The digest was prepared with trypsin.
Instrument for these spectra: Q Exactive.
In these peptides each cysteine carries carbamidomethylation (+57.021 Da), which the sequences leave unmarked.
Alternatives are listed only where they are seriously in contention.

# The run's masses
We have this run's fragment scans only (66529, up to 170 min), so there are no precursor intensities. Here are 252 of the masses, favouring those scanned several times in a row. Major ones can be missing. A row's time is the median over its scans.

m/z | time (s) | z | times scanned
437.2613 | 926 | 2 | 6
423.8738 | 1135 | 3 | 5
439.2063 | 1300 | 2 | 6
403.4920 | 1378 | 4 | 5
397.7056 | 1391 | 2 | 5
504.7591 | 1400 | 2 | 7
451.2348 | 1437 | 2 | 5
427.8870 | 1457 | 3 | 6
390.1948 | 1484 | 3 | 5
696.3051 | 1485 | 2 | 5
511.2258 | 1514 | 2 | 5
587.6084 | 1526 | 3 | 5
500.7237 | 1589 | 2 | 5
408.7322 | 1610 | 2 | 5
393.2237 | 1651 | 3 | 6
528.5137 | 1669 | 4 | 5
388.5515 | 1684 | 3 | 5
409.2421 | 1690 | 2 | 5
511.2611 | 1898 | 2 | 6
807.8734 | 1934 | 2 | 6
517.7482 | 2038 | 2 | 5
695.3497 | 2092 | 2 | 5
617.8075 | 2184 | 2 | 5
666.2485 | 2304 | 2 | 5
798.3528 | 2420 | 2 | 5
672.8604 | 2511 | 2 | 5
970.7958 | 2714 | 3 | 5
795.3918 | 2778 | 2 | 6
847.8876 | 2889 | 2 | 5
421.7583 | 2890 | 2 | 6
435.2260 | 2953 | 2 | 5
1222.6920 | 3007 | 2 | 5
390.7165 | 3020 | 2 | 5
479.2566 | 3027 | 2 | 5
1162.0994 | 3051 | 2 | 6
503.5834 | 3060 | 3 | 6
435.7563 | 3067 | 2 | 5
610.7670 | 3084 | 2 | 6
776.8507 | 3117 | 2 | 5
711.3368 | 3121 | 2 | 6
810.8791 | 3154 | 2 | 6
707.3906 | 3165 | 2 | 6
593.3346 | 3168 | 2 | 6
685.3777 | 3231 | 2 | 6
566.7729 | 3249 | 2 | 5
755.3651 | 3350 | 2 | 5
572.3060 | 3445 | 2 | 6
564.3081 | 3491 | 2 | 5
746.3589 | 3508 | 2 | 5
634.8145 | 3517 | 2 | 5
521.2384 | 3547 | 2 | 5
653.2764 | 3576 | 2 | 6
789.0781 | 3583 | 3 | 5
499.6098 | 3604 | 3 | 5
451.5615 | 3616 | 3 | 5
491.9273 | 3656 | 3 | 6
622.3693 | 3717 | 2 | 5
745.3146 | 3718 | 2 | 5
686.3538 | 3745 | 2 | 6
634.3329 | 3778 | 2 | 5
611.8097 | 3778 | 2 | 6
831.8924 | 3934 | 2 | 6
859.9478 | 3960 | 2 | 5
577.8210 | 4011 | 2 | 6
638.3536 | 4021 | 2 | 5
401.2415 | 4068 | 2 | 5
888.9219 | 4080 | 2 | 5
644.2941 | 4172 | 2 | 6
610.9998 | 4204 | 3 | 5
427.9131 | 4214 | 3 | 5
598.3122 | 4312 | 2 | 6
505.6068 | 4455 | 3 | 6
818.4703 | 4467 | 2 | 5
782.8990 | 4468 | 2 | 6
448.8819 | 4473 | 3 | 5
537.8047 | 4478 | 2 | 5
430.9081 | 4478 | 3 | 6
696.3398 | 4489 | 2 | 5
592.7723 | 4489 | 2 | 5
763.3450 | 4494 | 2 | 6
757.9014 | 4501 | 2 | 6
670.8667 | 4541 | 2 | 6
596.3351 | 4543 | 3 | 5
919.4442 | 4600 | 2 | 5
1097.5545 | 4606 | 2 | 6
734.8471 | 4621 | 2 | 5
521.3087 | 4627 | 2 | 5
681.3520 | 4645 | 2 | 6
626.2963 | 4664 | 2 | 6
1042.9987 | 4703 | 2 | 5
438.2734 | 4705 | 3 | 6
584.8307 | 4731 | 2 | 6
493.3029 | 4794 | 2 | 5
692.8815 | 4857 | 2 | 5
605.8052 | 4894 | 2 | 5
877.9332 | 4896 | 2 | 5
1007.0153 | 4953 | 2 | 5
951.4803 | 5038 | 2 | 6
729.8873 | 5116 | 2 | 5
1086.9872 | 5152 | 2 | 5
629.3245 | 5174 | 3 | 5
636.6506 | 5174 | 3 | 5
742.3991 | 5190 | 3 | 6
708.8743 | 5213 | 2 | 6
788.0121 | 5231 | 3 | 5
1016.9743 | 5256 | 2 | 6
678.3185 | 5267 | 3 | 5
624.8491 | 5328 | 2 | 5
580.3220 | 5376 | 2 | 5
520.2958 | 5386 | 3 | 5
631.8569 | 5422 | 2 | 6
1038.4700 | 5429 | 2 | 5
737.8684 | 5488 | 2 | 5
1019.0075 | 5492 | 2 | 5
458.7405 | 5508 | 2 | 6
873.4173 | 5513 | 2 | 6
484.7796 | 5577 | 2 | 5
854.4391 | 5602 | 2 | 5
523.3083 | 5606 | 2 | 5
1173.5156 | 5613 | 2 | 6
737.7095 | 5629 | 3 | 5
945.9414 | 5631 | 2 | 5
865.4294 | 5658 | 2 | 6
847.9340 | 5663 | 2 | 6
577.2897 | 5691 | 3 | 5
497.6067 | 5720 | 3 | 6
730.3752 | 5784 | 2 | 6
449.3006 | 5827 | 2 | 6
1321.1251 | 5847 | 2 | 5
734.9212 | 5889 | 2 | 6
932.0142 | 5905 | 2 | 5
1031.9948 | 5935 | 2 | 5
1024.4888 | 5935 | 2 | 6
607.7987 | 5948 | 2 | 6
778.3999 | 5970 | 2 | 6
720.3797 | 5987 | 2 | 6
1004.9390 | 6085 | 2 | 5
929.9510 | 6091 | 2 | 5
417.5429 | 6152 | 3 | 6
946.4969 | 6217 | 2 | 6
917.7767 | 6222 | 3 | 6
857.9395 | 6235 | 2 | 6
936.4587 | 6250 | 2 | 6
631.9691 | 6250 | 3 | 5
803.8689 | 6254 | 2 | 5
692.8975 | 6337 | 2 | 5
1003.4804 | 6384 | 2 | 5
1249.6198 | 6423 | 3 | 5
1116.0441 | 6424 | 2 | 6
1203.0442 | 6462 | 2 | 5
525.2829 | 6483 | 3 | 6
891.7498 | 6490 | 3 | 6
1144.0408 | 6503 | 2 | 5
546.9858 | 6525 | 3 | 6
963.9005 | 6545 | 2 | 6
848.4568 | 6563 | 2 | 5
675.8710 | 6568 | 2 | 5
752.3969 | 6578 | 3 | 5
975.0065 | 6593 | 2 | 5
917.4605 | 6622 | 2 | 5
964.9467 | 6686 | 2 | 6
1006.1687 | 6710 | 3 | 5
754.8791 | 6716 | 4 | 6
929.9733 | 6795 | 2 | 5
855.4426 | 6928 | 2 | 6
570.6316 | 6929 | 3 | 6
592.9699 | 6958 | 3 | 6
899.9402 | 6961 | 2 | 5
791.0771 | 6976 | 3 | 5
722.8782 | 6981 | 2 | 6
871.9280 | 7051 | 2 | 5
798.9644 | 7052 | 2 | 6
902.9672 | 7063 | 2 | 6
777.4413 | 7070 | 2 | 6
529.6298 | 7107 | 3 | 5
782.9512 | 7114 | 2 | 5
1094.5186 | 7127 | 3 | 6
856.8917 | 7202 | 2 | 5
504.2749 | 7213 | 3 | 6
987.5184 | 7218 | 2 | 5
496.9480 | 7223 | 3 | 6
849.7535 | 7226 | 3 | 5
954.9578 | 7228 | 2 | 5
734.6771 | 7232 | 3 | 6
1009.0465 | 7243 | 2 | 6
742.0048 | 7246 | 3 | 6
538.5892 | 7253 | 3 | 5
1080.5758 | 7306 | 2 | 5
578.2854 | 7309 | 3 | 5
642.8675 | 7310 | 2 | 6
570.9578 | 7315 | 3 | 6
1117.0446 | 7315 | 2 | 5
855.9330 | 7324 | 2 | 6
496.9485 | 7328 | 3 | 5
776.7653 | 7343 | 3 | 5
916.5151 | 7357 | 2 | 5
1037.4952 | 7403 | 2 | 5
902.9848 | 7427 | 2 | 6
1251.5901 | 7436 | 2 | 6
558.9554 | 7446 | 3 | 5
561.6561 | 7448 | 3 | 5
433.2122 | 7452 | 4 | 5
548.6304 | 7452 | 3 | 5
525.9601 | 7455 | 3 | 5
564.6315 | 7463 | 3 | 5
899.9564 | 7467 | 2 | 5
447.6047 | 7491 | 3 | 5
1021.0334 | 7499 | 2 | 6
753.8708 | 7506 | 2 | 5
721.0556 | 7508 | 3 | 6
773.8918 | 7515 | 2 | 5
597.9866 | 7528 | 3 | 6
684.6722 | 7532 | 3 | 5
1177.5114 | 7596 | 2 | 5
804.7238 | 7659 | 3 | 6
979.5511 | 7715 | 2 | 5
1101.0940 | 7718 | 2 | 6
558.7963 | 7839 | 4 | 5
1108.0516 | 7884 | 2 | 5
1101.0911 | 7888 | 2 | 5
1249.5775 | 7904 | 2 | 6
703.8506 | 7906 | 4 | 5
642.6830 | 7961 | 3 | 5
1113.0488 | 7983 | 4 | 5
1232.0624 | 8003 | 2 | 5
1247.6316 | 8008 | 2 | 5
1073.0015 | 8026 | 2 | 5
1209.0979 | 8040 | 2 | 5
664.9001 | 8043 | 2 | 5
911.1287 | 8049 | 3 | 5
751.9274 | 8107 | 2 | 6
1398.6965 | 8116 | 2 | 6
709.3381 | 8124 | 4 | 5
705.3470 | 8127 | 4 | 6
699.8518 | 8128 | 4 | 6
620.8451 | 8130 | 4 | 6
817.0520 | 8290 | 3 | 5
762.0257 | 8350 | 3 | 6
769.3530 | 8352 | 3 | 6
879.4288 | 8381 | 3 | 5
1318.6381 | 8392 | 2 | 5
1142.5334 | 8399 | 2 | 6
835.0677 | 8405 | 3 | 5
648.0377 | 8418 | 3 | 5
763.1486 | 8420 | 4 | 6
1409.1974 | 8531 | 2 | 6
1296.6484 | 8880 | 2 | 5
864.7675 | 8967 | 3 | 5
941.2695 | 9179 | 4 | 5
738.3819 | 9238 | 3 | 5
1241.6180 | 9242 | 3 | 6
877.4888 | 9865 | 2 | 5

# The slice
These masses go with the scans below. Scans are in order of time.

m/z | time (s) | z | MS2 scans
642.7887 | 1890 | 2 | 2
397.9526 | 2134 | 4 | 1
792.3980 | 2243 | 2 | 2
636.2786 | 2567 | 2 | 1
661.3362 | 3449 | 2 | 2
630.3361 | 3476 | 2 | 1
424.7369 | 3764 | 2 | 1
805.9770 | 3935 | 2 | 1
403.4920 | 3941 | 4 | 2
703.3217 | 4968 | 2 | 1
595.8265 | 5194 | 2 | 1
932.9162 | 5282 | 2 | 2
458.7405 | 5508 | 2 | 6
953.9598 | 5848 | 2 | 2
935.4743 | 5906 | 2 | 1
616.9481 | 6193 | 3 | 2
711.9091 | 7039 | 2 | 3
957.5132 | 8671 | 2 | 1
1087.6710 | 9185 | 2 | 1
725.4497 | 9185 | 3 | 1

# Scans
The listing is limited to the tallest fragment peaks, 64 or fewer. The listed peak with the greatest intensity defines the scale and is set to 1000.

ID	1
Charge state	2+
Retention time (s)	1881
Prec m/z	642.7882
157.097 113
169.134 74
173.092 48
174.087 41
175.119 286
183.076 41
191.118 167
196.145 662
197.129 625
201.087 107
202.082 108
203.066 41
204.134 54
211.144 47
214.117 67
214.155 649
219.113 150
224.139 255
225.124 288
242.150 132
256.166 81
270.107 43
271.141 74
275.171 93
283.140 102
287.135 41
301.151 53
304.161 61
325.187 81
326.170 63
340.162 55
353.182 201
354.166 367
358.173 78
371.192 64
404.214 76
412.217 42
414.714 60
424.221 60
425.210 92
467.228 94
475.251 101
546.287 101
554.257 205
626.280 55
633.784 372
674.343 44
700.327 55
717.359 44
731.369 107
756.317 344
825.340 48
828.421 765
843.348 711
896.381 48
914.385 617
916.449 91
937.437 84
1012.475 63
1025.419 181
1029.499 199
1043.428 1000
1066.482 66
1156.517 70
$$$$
Peaks accounted for:
* 175.12 = y1 +R
* 304.16 = y2 +E
* 467.23 = y3 +Y
* 554.26 = y4 +S
* 756.32 = y6 +DS
* 843.35 = y7 +S
* 914.39 = y8 +A
* 1043.43 = y9 +E
* 1156.52 = y10 +I
* 242.15 = b2 +QI
* 371.19 = b3 +E
* 287.14 = y2-NH3
* 825.34 = y7-H2O
* 896.38 = y8-H2O
* 1025.42 = y9-H2O
* 224.14 = b2-H2O
* 225.12 = b2-NH3
* 353.18 = b3-H2O
* 354.17 = b3-NH3
* 424.22 = b4-H2O
* 626.28 = b6-H2O
* 214.16 = a2
* 633.78 = precursor-H2O 2+
* 173.09 = int EA-CO
* 183.08 = int EA-H2O
* 201.09 = int EA
* 203.07 = int SD
Peptide call: QIEASDSSYER
Confidence: 99%

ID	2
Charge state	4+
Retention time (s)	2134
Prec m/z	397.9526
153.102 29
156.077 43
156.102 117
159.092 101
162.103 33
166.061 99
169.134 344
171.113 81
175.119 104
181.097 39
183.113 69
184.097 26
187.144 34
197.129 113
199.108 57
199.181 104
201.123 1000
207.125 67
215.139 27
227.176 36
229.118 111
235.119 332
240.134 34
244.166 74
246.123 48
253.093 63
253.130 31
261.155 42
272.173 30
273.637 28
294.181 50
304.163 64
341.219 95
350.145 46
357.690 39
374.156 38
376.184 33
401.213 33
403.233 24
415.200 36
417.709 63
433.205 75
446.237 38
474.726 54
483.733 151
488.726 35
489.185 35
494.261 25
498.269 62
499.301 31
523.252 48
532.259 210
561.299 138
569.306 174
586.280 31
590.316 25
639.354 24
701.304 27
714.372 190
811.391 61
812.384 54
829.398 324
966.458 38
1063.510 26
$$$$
Peaks accounted for:
* 244.17 = y2 +PK
* 341.22 = y3 +P
* 171.11 = y3 2+
* 714.37 = y6 +GCR
* 357.69 = y6 2+
* 829.40 = y7 +N[Deamidated]
* 415.20 = y7 2+
* 966.46 = y8 +H
* 483.73 = y8 2+
* 1063.51 = y9 +P
* 532.26 = y9 2+
* 229.12 = b2 +DI
* 201.12 = a2
* 169.13 = int PV-CO
* 181.10 = int TP-H2O
* 187.14 = int IT-CO
* 197.13 = int PV
* 199.11 = int TP
* 207.13 = int PH-CO
* 215.14 = int IT
* 235.12 = int PH
* 253.09 = int HN[Deamidated]
* 294.18 = int PVP
* 350.15 = int PHN[Deamidated]
* 489.19 = int N[Deamidated]GCR
Peptide call: DITPVPHN[Deamidated]GCRPPK
Confidence: 99%

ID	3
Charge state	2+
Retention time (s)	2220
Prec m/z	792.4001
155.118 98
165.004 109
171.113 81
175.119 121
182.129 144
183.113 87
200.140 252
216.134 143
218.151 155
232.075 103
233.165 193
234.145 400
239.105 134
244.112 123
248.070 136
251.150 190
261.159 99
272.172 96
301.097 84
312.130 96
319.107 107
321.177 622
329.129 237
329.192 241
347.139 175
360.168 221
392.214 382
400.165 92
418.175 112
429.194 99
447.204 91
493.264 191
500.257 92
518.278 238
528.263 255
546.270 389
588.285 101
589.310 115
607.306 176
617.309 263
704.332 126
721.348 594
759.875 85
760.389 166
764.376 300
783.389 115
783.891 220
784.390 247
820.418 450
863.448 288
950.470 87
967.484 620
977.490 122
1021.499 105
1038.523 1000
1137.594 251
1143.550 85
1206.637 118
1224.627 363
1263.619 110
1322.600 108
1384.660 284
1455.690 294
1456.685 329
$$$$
Peaks accounted for:
* 234.15 = y2 +SK
* 321.18 = y3 +S
* 392.21 = y4 +A
* 493.26 = y5 +T
* 607.31 = y6 +N
* 721.35 = y7 +N
* 820.42 = y8 +V
* 967.48 = y9 +F
* 1038.52 = y10 +A
* 1137.59 = y11 +V
* 1224.63 = y12 +S
* 1384.66 = y13 +C
* 1455.69 = y14 +A
* 200.14 = b2 +KA
* 360.17 = b3 +C
* 447.20 = b4 +S
* 546.27 = b5 +V
* 617.31 = b6 +A
* 764.38 = b7 +F
* 863.45 = b8 +V
* 977.49 = b9 +N
* 1263.62 = b12 +NTA
* 216.13 = y2-H2O
* 1021.50 = y10-NH3
* 182.13 = b2-H2O
* 183.11 = b2-NH3
* 429.19 = b4-H2O
* 528.26 = b5-H2O
* 588.29 = b11-NH3 2+
* 518.28 = a5
* 589.31 = a6
* 783.39 = precursor-H2O 2+
* 783.89 = precursor-NH3 2+
* 171.11 = int VA
* 232.08 = int AC
* 248.07 = int CS
* 301.10 = int ACS-H2O
* 319.11 = int ACS
* 329.13 = int CSV-H2O
* 347.14 = int CSV
* 418.18 = int ACSV
* 784.39 = precursor-NH3 2+ isotope
* 1456.69 = y14 isotope
Peptide call: KACSVAFVNNTASSK
Confidence: 99%

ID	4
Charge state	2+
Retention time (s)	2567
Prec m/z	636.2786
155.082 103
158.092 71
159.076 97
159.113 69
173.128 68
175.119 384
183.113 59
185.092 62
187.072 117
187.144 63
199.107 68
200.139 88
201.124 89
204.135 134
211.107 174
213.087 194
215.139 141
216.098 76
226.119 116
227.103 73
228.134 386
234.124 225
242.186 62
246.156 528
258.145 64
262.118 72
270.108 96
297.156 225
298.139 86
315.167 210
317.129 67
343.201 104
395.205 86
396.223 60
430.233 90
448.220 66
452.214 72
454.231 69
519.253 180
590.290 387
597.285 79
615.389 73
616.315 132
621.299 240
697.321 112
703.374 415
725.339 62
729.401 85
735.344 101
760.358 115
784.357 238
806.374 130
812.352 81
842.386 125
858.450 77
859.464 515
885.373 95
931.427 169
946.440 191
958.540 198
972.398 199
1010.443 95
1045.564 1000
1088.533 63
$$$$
Peaks accounted for:
* 175.12 = y1 +R
* 597.29 = y4 +MYQ
* 725.34 = y5 +Q
* 885.37 = y6 +C
* 972.40 = y7 +S
* 187.07 = b2 +GE
* 158.09 = y1-NH3
* 159.08 = a2
Peptide call: GELSCQMYQR
Confidence: 85%

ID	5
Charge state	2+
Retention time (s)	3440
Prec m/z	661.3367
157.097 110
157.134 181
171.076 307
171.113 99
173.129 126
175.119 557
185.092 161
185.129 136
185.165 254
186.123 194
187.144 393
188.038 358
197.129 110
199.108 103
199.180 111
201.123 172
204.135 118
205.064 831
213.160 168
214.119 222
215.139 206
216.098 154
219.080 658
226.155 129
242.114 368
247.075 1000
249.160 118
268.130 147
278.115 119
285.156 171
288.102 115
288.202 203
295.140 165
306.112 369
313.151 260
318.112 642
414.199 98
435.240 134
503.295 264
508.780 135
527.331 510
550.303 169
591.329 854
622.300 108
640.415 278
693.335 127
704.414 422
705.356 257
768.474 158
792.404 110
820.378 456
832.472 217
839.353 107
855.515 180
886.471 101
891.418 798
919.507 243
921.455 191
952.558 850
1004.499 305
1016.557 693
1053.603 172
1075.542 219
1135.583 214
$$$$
Peaks accounted for:
* 175.12 = y1 +R
* 288.20 = y2 +L
* 435.24 = y3 +M[Oxidation]
* 591.33 = y5 +GV
* 704.41 = y6 +I
* 832.47 = y7 +Q
* 919.51 = y8 +S
* 1016.56 = y9 +P
* 508.78 = y9 2+
* 205.06 = b2 +GM[Oxidation]
* 306.11 = b3 +T
* 527.33 = y5-CH4SO
* 640.42 = y6-CH4SO
* 768.47 = y7-CH4SO
* 952.56 = y9-CH4SO
* 1053.60 = y10-CH4SO
* 550.30 = y10-H2O 2+
* 242.11 = b3-CH4SO
* 288.10 = b3-H2O
* 278.12 = a3
* 295.14 = int PSQ-H2O
* 313.15 = int PSQ
* 414.20 = int TPSQ
Peptide call: GM[Oxidation]TPSQIGVM[Oxidation]LR
Confidence: 99%

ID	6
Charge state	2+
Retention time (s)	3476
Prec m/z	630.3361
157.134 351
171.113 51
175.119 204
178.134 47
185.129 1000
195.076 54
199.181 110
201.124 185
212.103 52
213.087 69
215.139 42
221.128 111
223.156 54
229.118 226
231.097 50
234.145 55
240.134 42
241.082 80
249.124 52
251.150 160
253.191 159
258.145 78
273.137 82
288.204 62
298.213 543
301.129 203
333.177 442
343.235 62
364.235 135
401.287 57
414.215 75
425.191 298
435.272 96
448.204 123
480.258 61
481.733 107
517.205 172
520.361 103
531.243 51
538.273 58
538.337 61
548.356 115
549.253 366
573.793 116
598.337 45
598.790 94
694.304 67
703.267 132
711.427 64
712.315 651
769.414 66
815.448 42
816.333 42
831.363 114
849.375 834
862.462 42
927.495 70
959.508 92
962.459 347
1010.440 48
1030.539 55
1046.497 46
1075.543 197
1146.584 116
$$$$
Peaks accounted for:
* 333.18 = y3 +GEK
* 448.20 = y4 +D
* 549.25 = y5 +T
* 712.32 = y6 +Y
* 849.38 = y7 +H
* 425.19 = y7 2+
* 962.46 = y8 +L
* 481.73 = y8 2+
* 1075.54 = y9 +L
* 538.27 = y9 2+
* 1146.58 = y10 +A
* 573.79 = y10 2+
* 185.13 = b2 +IA
* 298.21 = b3 +L
* 548.36 = b5 +LH
* 711.43 = b6 +Y
* 927.50 = b8 +TD
* 258.15 = y2-H2O
* 531.24 = y5-H2O
* 694.30 = y6-H2O
* 831.36 = y7-H2O
* 157.13 = a2
* 520.36 = a5
* 223.16 = int LH-CO
* 251.15 = int LH
* 273.14 = int HY-CO
* 301.13 = int HY
* 364.24 = int LLH
* 414.22 = int LHY
* 435.27 = int ALLH
* 517.21 = int HYTD
Peptide call: IALLHYTDGEK
Confidence: 99%

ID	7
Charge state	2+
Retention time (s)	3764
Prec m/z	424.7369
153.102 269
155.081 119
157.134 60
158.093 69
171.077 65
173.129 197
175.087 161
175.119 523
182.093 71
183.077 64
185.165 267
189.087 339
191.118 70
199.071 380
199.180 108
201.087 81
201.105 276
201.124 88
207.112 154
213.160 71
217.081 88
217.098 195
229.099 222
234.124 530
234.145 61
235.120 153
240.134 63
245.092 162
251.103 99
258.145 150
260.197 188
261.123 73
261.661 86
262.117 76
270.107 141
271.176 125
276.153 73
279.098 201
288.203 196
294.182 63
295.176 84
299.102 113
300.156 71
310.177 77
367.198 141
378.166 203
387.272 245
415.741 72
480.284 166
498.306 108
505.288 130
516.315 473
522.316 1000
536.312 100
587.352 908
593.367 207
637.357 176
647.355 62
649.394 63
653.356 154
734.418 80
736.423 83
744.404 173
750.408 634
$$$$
Peaks accounted for:
* 175.12 = y1 +R
* 288.20 = y2 +L
* 387.27 = y3 +V
* 516.32 = y4 +E
* 587.35 = y5 +A
* 294.18 = y5 2+
* 734.42 = y6 +F
* 262.12 = b2 +NF
* 158.09 = y1-NH3
* 271.18 = y2-NH3
* 498.31 = y4-H2O
* 245.09 = b2-NH3
* 234.12 = a2
* 300.16 = int AEV
Peptide call: NFAEVLR
Confidence: 95%

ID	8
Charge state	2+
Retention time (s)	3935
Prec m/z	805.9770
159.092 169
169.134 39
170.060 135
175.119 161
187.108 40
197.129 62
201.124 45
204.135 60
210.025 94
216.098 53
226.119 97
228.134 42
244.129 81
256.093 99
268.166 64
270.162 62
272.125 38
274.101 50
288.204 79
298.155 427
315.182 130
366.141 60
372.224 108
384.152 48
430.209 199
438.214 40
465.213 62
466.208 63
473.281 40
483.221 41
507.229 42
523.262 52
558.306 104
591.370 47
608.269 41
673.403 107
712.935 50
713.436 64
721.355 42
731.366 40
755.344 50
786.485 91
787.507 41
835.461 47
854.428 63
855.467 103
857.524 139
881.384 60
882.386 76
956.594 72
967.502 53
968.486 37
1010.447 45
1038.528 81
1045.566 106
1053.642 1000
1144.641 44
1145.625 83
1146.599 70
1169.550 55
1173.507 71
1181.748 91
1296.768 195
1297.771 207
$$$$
Peaks accounted for:
* 175.12 = y1 +R
* 473.28 = y4 +VQA
* 673.40 = y6 +SI
* 786.49 = y7 +L
* 857.52 = y8 +A
* 956.59 = y9 +V
* 1053.64 = y10 +P
* 1181.75 = y11 +K
* 591.37 = y11 2+
* 1296.77 = y12 +D
* 712.94 = y13 2+ +K
* 315.18 = b2 +WK
* 430.21 = b3 +D
* 558.31 = b4 +K
* 298.16 = b2-NH3
* 169.13 = int PV-CO
* 197.13 = int PV
* 201.12 = int LS
* 228.13 = int VQ
* 244.13 = int KD
* 268.17 = int PVA
* 372.22 = int KDK
* 159.09 = Imm-W
* 713.44 = y13 2+ isotope
* 1297.77 = y12 isotope
Peptide call: WKDKPVALSIVQAR
Confidence: 99%

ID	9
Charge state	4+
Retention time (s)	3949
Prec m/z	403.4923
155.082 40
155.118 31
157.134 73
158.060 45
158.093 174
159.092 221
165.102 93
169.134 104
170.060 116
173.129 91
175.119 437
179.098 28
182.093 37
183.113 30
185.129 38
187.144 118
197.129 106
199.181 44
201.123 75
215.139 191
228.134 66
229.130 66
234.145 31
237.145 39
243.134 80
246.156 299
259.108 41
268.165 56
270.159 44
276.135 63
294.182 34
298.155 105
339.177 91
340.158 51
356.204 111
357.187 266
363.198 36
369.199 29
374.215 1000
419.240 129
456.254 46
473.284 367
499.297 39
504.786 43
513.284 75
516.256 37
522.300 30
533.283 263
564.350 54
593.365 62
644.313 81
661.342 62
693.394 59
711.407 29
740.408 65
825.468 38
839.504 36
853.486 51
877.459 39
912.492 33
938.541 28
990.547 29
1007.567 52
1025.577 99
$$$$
Peaks accounted for:
* 175.12 = y1 +R
* 246.16 = y2 +A
* 374.22 = y3 +Q
* 473.28 = y4 +V
* 237.15 = y4 2+
* 158.09 = b2 2+ +WK
* 825.47 = b7
* 938.54 = b8 +L
* 1025.58 = b9 +S
* 229.13 = y2-NH3
* 356.20 = y3-H2O
* 357.19 = y3-NH3
* 179.10 = y3-NH3 2+
* 456.25 = y4-NH3
* 839.50 = y8-H2O
* 298.16 = b2-NH3
* 369.20 = b6-NH3 2+
* 1007.57 = b9-H2O
* 157.13 = int AL-CO
* 169.13 = int PV-CO
* 173.13 = int LS-CO
* 183.11 = int LS-H2O
* 185.13 = int AL
* 197.13 = int PV
* 201.12 = int LS
* 228.13 = int VQ
* 268.17 = int PVA
* 159.09 = Imm-W
Peptide call: WKDKPVALSIVQAR
Confidence: 99%

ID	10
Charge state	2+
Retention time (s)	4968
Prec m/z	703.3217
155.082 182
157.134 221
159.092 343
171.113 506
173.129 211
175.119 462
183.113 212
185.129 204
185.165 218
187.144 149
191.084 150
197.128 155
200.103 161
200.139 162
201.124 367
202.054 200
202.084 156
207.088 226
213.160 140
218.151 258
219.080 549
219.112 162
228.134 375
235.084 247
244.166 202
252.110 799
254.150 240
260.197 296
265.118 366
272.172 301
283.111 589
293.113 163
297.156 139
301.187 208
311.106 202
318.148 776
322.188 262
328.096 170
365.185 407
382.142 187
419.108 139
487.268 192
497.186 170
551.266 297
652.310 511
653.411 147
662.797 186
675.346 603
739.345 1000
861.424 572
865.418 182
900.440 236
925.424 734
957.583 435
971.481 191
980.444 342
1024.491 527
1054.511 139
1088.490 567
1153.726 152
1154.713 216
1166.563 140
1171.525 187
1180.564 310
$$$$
Peaks accounted for:
* 218.15 = y2 +AK
* 365.19 = y3 +M[Oxidation]
* 551.27 = y4 +W
* 652.31 = y5 +T
* 739.35 = y6 +S
* 925.42 = y7 +W
* 1088.49 = y8 +Y
* 171.11 = b2 +VA
* 318.15 = b3 +M[Oxidation]
* 200.14 = y2-H2O
* 201.12 = y2-NH3
* 301.19 = y3-CH4SO
* 487.27 = y4-CH4SO
* 675.35 = y6-CH4SO
* 861.42 = y7-CH4SO
* 1024.49 = y8-CH4SO
* 1171.53 = y9-CH4SO
* 254.15 = b3-CH4SO
* 382.14 = int AM[Oxidation]Y
* 497.19 = int M[Oxidation]YW
* 159.09 = Imm-W
Peptide call: VAM[Oxidation]YWSTWM[Oxidation]AK
Confidence: 99%

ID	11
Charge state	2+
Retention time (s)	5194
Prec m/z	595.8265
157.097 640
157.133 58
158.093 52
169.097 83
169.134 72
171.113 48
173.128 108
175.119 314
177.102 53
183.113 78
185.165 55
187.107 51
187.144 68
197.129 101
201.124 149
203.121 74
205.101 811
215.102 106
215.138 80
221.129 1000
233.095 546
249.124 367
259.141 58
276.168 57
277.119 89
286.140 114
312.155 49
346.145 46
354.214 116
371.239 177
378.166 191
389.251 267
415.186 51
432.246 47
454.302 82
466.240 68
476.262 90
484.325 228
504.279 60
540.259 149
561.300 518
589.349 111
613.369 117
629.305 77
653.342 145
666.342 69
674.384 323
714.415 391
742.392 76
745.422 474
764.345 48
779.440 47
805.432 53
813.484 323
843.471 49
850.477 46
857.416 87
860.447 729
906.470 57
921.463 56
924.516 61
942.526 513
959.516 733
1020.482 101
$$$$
Peaks accounted for:
* 175.12 = y1 +R
* 371.24 = y3 +PV
* 484.33 = y4 +L
* 613.37 = y5 +E
* 714.42 = y6 +T
* 813.48 = y7 +V
* 942.53 = y8 +E
* 249.12 = b2 +TF
* 378.17 = b3 +E
* 158.09 = y1-NH3
* 354.21 = y3-NH3
* 924.52 = y8-H2O
* 221.13 = a2
Peptide call: TFEVTELPVR
Confidence: 99%

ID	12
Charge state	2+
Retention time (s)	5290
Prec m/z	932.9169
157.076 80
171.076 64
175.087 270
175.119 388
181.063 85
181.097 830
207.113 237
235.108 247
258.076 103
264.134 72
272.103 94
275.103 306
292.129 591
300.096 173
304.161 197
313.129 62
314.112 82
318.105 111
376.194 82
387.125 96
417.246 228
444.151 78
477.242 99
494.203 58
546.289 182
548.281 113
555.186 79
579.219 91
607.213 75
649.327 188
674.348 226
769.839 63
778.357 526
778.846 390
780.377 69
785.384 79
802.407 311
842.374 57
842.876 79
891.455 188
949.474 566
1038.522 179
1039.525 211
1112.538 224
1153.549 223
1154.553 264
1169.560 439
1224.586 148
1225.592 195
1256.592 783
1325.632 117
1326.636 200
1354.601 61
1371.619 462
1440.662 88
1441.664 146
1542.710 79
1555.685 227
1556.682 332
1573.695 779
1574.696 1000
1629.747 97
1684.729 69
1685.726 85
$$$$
Peaks accounted for:
* 175.12 = y1 +R
* 304.16 = y2 +E
* 417.25 = y3 +I
* 546.29 = y4 +E
* 674.35 = y5 +Q
* 802.41 = y6 +Q
* 949.47 = y7 +F
* 1112.54 = y8 +Y
* 1169.56 = y9 +G
* 1256.59 = y10 +S
* 1371.62 = y11 +D
* 1573.70 = y12 +W[Oxidation]
* 292.13 = b2 +YQ
* 494.20 = b3 +W[Oxidation]
* 785.38 = y6-NH3
* 1354.60 = y11-NH3
* 1555.69 = y12-H2O
* 1684.73 = y13-NH3
* 842.37 = y13-H2O 2+
* 275.10 = b2-NH3
* 264.13 = a2
* 842.88 = y13-H2O 2+ isotope
* 1556.68 = y12-H2O isotope
* 1574.70 = y12 isotope
* 1685.73 = y13-NH3 isotope
Peptide call: YQW[Oxidation]DSGYFQQEIER
Confidence: 90%

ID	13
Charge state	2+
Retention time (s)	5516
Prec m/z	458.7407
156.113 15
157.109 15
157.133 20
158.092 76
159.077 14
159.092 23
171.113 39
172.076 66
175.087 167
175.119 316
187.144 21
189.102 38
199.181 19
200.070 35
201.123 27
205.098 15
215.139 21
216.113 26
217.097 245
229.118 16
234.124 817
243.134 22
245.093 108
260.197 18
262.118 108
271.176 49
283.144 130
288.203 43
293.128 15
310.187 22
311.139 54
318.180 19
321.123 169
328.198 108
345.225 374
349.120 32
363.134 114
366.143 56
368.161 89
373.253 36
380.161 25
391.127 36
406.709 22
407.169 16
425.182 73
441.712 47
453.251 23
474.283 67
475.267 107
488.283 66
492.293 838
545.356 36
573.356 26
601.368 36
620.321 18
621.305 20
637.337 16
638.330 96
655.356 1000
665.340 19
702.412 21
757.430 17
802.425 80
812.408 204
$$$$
Peaks accounted for:
* 175.12 = y1 +R
* 288.20 = y2 +I
* 345.23 = y3 +G
* 492.29 = y4 +F
* 655.36 = y5 +Y
* 802.43 = y6 +F
* 262.12 = b2 +NF
* 425.18 = b3 +Y
* 157.11 = y1-H2O
* 158.09 = y1-NH3
* 271.18 = y2-NH3
* 328.20 = y3-NH3
* 474.28 = y4-H2O
* 475.27 = y4-NH3
* 638.33 = y5-NH3
* 245.09 = b2-NH3
* 407.17 = b3-H2O
* 234.12 = a2
* 171.11 = int GI
* 205.10 = int FG
* 283.14 = int FY-CO
* 311.14 = int FY
* 318.18 = int FGI
* 368.16 = int YFG
Peptide call: NFYFGIR
Confidence: 99%

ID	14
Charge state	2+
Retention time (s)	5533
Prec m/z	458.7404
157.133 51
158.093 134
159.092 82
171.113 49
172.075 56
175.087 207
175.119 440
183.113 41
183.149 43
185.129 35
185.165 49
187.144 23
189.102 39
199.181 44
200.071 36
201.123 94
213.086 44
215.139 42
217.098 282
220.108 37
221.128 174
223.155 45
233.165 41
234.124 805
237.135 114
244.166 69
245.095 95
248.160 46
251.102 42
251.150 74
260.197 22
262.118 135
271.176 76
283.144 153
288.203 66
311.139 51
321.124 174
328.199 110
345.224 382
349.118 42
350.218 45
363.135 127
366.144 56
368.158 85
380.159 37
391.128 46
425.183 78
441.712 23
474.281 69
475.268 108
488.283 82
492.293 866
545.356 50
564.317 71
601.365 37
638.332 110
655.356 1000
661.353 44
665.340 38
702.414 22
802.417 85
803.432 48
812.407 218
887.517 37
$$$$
The same precursor as scan 13 and at about the same time. Recurring here: scan 13's b2, b3, y1, y2, y3, y4, y5 and y6.
Peaks accounted for:
* 175.12 = y1 +R
* 288.20 = y2 +I
* 345.22 = y3 +G
* 492.29 = y4 +F
* 655.36 = y5 +Y
* 802.42 = y6 +F
* 262.12 = b2 +NF
* 425.18 = b3 +Y
* 158.09 = y1-NH3
* 271.18 = y2-NH3
* 328.20 = y3-NH3
* 474.28 = y4-H2O
* 475.27 = y4-NH3
* 638.33 = y5-NH3
* 245.10 = b2-NH3
* 234.12 = a2
* 171.11 = int GI
* 283.14 = int FY-CO
* 311.14 = int FY
* 368.16 = int YFG
Peptide call: NFYFGIR
Confidence: 99%

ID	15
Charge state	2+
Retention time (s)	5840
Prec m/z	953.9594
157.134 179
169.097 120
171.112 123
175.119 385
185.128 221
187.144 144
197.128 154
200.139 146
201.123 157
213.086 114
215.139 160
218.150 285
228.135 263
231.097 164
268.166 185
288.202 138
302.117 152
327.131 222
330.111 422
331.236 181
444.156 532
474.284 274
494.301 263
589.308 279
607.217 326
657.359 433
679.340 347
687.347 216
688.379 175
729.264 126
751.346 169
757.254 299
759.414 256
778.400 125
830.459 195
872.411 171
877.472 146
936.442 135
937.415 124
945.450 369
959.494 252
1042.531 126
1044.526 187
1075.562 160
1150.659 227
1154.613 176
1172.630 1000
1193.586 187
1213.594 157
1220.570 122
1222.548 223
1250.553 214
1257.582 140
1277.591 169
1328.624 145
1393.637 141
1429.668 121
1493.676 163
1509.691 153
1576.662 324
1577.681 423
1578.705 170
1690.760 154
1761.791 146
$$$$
Peaks accounted for:
* 175.12 = y1 +R
* 288.20 = y2 +L
* 474.28 = y3 +W
* 589.31 = y4 +D
* 688.38 = y5 +V
* 759.41 = y6 +A
* 830.46 = y7 +A
* 959.49 = y8 +E
* 185.13 = b2 +AL
* 268.17 = b3-H2O
* 157.13 = a2
Peptide call: ALTENNGDMEAAVDWLR selected as M+2
Confidence: 80%
Runners-up: ALTENN[Deamidated]GDMEAAVDWLR selected as M+1 [15%]

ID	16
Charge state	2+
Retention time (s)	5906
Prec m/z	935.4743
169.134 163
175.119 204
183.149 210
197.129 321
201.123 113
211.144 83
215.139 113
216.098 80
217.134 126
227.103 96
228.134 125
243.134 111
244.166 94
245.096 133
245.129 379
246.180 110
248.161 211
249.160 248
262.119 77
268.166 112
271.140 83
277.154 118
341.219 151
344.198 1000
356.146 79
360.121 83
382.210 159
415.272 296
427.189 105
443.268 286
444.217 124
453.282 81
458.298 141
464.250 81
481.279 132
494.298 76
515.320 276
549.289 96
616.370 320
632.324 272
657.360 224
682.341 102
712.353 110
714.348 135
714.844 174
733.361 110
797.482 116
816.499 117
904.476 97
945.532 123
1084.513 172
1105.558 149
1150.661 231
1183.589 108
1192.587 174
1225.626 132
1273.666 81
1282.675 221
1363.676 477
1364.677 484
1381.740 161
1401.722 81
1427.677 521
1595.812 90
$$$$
Peaks accounted for:
* 246.18 = y2 +VK
* 549.29 = y5 +SSE
* 712.35 = y6 +Y
* 1084.51 = y10
* 1183.59 = y11 +V
* 1427.68 = y13 +PM[Oxidation]
* 714.35 = y13 2+
* 197.13 = b2 +VP
* 344.20 = b3 +F
* 443.27 = b4 +V
* 1363.68 = y13-CH4SO
* 682.34 = y13-CH4SO 2+
* 169.13 = a2
* 415.27 = a4
* 714.84 = y13 2+ isotope
* 1364.68 = y13-CH4SO isotope
Peptide call: VPFVPM[Oxidation]VGSEVYSSEVK
Confidence: 99%

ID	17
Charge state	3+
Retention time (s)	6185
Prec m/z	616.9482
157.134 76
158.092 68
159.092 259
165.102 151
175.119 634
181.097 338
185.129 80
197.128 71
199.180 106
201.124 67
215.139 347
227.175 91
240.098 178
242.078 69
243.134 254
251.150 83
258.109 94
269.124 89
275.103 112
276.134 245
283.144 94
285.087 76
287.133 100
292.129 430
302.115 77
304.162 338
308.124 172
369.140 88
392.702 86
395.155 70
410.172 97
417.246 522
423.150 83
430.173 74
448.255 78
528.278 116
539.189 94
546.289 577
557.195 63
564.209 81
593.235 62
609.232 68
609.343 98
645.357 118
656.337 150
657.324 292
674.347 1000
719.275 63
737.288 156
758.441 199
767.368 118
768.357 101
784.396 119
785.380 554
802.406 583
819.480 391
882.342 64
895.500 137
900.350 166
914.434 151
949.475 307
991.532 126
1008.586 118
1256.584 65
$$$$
Relative to scan 12, the neutral mass is about 16.00 Da lighter. The peaks in common include scan 12's y1, y2, y3, y4, y5, y6, y7 and y10.
Peaks accounted for:
* 175.12 = y1 +R
* 304.16 = y2 +E
* 417.25 = y3 +I
* 546.29 = y4 +E
* 674.35 = y5 +Q
* 802.41 = y6 +Q
* 949.48 = y7 +F
* 1256.58 = y10 +SGY
* 292.13 = b2 +YQ
* 593.24 = b4 +WD
* 737.29 = b6 +SG
* 900.35 = b7 +Y
* 158.09 = y1-NH3
* 287.13 = y2-NH3
* 528.28 = y4-H2O
* 656.34 = y5-H2O
* 657.32 = y5-NH3
* 784.40 = y6-H2O
* 785.38 = y6-NH3
* 392.70 = y6-H2O 2+
* 275.10 = b2-NH3
* 719.28 = b6-H2O
* 882.34 = b7-H2O
* 215.14 = int EI-CO
* 240.10 = int QE-H2O
* 243.13 = int EI
* 258.11 = int QE
* 276.13 = int FQ
* 302.12 = int WD
* 308.12 = int SGY
* 423.15 = int DSGY
* 430.17 = int QWD
* 159.09 = Imm-W
Peptide call: YQWDSGYFQQEIER
Confidence: 99%

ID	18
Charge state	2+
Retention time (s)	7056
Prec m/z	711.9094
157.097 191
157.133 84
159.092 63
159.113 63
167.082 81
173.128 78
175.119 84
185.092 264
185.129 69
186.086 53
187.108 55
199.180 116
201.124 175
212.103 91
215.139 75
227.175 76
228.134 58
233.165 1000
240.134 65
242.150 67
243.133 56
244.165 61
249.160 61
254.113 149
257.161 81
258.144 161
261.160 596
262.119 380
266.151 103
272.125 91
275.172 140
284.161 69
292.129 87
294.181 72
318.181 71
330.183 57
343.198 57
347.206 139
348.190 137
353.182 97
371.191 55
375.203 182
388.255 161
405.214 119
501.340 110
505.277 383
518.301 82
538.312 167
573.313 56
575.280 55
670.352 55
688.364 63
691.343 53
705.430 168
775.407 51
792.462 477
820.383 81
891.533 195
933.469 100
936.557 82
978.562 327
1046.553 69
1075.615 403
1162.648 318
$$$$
Peaks accounted for:
* 275.17 = y2 +QK
* 388.26 = y3 +L
* 501.34 = y4 +L
* 705.43 = y6 +GF
* 792.46 = y7 +S
* 891.53 = y8 +V
* 978.56 = y9 +S
* 1075.62 = y10 +P
* 538.31 = y10 2+
* 1162.65 = y11 +S
* 261.16 = b2 +FL
* 348.19 = b3 +S
* 775.41 = b8
* 257.16 = y2-H2O
* 258.14 = y2-NH3
* 573.31 = y11-NH3 2+
* 330.18 = b3-H2O
* 233.17 = a2
* 157.10 = int SP-CO
* 159.11 = int SV-CO
* 167.08 = int SP-H2O
* 173.13 = int LS-CO
* 185.09 = int SP
* 187.11 = int SV
* 199.18 = int LL-CO
* 201.12 = int LS
* 227.18 = int LL
* 242.15 = int LQ
* 254.11 = int SPS-H2O
* 266.15 = int PSV-H2O
* 272.13 = int SPS
* 284.16 = int PSV
* 292.13 = int SGF
* 318.18 = int GFL
* 371.19 = int SPSV
* 405.21 = int SGFL
* 575.28 = int PSVSGF
Peptide call: FLSPSVSGFLLQK
Confidence: 99%

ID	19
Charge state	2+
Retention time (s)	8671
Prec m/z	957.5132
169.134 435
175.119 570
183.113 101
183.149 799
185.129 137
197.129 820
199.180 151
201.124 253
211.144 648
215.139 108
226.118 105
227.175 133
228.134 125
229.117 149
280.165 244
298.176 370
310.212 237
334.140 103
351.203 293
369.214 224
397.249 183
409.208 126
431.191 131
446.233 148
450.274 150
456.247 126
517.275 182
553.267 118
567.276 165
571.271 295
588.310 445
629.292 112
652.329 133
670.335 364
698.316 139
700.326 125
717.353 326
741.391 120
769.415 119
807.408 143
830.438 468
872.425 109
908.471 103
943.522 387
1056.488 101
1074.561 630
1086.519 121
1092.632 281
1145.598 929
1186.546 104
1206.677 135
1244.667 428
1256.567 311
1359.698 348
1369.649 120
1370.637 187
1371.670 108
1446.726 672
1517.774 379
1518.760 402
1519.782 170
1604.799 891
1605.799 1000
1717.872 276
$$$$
Peaks accounted for:
* 175.12 = y1 +R
* 446.23 = y4 +GVD
* 517.28 = y5 +A
* 588.31 = y6 +A
* 717.35 = y7 +E
* 830.44 = y8 +L
* 943.52 = y9 +L
* 1074.56 = y10 +M
* 1145.60 = y11 +A
* 1244.67 = y12 +V
* 1359.70 = y13 +D
* 1446.73 = y14 +S
* 1517.77 = y15 +A
* 1604.80 = y16 +S
* 1717.87 = y17 +I
* 197.13 = b2 +VP
* 310.21 = b3 +I
* 397.25 = b4 +S
* 670.34 = b7 +ASD
* 769.42 = b8 +V
* 700.33 = y7-NH3
* 450.27 = b5-H2O
* 652.33 = b7-H2O
* 169.13 = a2
* 183.11 = int IS-H2O
* 183.15 = int PI-CO
* 199.18 = int LL-CO
* 201.12 = int IS
* 211.14 = int PI
* 227.18 = int LL
* 228.13 = int AGV
* 280.17 = int PIS-H2O
* 298.18 = int PIS
* 369.21 = int PISA
* 456.25 = int PISAS
* 571.27 = int PISASD
* 1605.80 = y16 isotope
Peptide call: VPISASDVAMLLEAAGVDR
Confidence: 99%

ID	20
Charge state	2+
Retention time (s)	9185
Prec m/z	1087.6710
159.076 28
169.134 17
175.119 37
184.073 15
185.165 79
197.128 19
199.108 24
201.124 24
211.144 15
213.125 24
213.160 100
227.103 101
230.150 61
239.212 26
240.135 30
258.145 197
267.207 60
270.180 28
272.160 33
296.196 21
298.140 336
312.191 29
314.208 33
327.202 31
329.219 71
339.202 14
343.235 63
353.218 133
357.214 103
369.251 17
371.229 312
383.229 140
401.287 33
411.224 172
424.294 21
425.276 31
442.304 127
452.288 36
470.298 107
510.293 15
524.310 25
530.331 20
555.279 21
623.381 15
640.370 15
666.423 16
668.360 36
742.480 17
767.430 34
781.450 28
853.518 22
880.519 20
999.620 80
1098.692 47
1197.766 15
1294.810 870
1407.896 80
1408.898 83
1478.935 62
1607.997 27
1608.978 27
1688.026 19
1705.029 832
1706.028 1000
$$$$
Peaks accounted for:
* 175.12 = y1 +R
* 401.29 = y3 +LL
* 530.33 = y4 +E
* 742.48 = y6 +LV
* 999.62 = y9 +GSL
* 1098.69 = y10 +V
* 1197.77 = y11 +V
* 1294.81 = y12 +P
* 1407.90 = y13 +I
* 1478.94 = y14 +A
* 1705.03 = y16 +PE
* 213.16 = b2 +IV
* 314.21 = b3 +T
* 371.23 = b4 +G
* 470.30 = b5 +V
* 767.43 = b8 +PEA
* 880.52 = b9 +I
* 296.20 = b3-H2O
* 353.22 = b4-H2O
* 452.29 = b5-H2O
* 185.17 = a2
* 343.24 = a4
* 442.30 = a5
* 159.08 = int TG
* 169.13 = int VP-CO
* 197.13 = int VP
* 199.11 = int PE-CO
* 201.12 = int VT
* 211.14 = int IP
* 227.10 = int PE
* 240.14 = int VTG-H2O
* 258.15 = int VTG
* 298.14 = int PEA
* 357.21 = int VTGV
* 411.22 = int PEAI
* 1408.90 = y13 isotope
* 1706.03 = y16 isotope
Peptide call: IVTGVPEAIPVVGSLLVELLR
Confidence: 99%

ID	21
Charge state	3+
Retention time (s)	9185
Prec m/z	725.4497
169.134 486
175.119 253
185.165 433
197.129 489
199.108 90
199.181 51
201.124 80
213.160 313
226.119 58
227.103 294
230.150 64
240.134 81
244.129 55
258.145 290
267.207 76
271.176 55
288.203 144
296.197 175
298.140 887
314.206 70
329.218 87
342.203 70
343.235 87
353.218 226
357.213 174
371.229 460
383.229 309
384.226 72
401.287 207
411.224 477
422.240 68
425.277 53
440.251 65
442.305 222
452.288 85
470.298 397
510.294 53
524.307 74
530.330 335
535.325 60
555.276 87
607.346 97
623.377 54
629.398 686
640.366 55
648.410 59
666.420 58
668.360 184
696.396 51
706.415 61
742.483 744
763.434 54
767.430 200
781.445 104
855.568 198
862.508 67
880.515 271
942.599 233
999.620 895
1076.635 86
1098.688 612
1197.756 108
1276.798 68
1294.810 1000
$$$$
The same neutral mass as scan 20, in a different charge state and at about the same time. Shared peaks include that scan's y1, y3, y4, y6, y9, y10, y11 and y12.
Peaks accounted for:
* 175.12 = y1 +R
* 288.20 = y2 +L
* 401.29 = y3 +L
* 530.33 = y4 +E
* 629.40 = y5 +V
* 742.48 = y6 +L
* 855.57 = y7 +L
* 942.60 = y8 +S
* 999.62 = y9 +G
* 1098.69 = y10 +V
* 1197.76 = y11 +V
* 1294.81 = y12 +P
* 213.16 = b2 +IV
* 314.21 = b3 +T
* 371.23 = b4 +G
* 470.30 = b5 +V
* 696.40 = b7 +PE
* 767.43 = b8 +A
* 880.52 = b9 +I
* 1076.64 = b11 +PV
* 271.18 = y2-NH3
* 1276.80 = y12-H2O
* 296.20 = b3-H2O
* 353.22 = b4-H2O
* 452.29 = b5-H2O
* 862.51 = b9-H2O
* 185.17 = a2
* 343.24 = a4
* 442.31 = a5
* 169.13 = int VP-CO
* 197.13 = int VP
* 199.11 = int PE-CO
* 201.12 = int VT
* 226.12 = int VGS-H2O
* 227.10 = int PE
* 240.13 = int VTG-H2O
* 244.13 = int VGS
* 258.15 = int VTG
* 298.14 = int PEA
* 342.20 = int LVE
* 357.21 = int VTGV
* 411.22 = int PEAI
* 440.25 = int PVVGS
* 607.35 = int PEAIPV
Peptide call: IVTGVPEAIPVVGSLLVELLR
Confidence: 99%

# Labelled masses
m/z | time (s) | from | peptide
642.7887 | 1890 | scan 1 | QIEASDSSYER
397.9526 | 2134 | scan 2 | DITPVPHN[Deamidated]GCRPPK
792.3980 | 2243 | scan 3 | KACSVAFVNNTASSK
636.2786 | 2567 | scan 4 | GELSCQMYQR
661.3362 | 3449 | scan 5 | GM[Oxidation]TPSQIGVM[Oxidation]LR
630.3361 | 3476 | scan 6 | IALLHYTDGEK
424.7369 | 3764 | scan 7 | NFAEVLR
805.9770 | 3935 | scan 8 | WKDKPVALSIVQAR
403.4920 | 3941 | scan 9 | WKDKPVALSIVQAR
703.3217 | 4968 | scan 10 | VAM[Oxidation]YWSTWM[Oxidation]AK
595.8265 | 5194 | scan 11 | TFEVTELPVR
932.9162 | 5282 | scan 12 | YQW[Oxidation]DSGYFQQEIER
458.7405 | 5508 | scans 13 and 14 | NFYFGIR
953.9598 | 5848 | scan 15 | ALTENNGDMEAAVDWLR selected as M+2 (uncertain)
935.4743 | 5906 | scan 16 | VPFVPM[Oxidation]VGSEVYSSEVK
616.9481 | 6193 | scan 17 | YQWDSGYFQQEIER
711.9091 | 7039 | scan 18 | FLSPSVSGFLLQK
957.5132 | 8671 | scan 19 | VPISASDVAMLLEAAGVDR
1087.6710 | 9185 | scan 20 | IVTGVPEAIPVVGSLLVELLR
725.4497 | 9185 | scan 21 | IVTGVPEAIPVVGSLLVELLR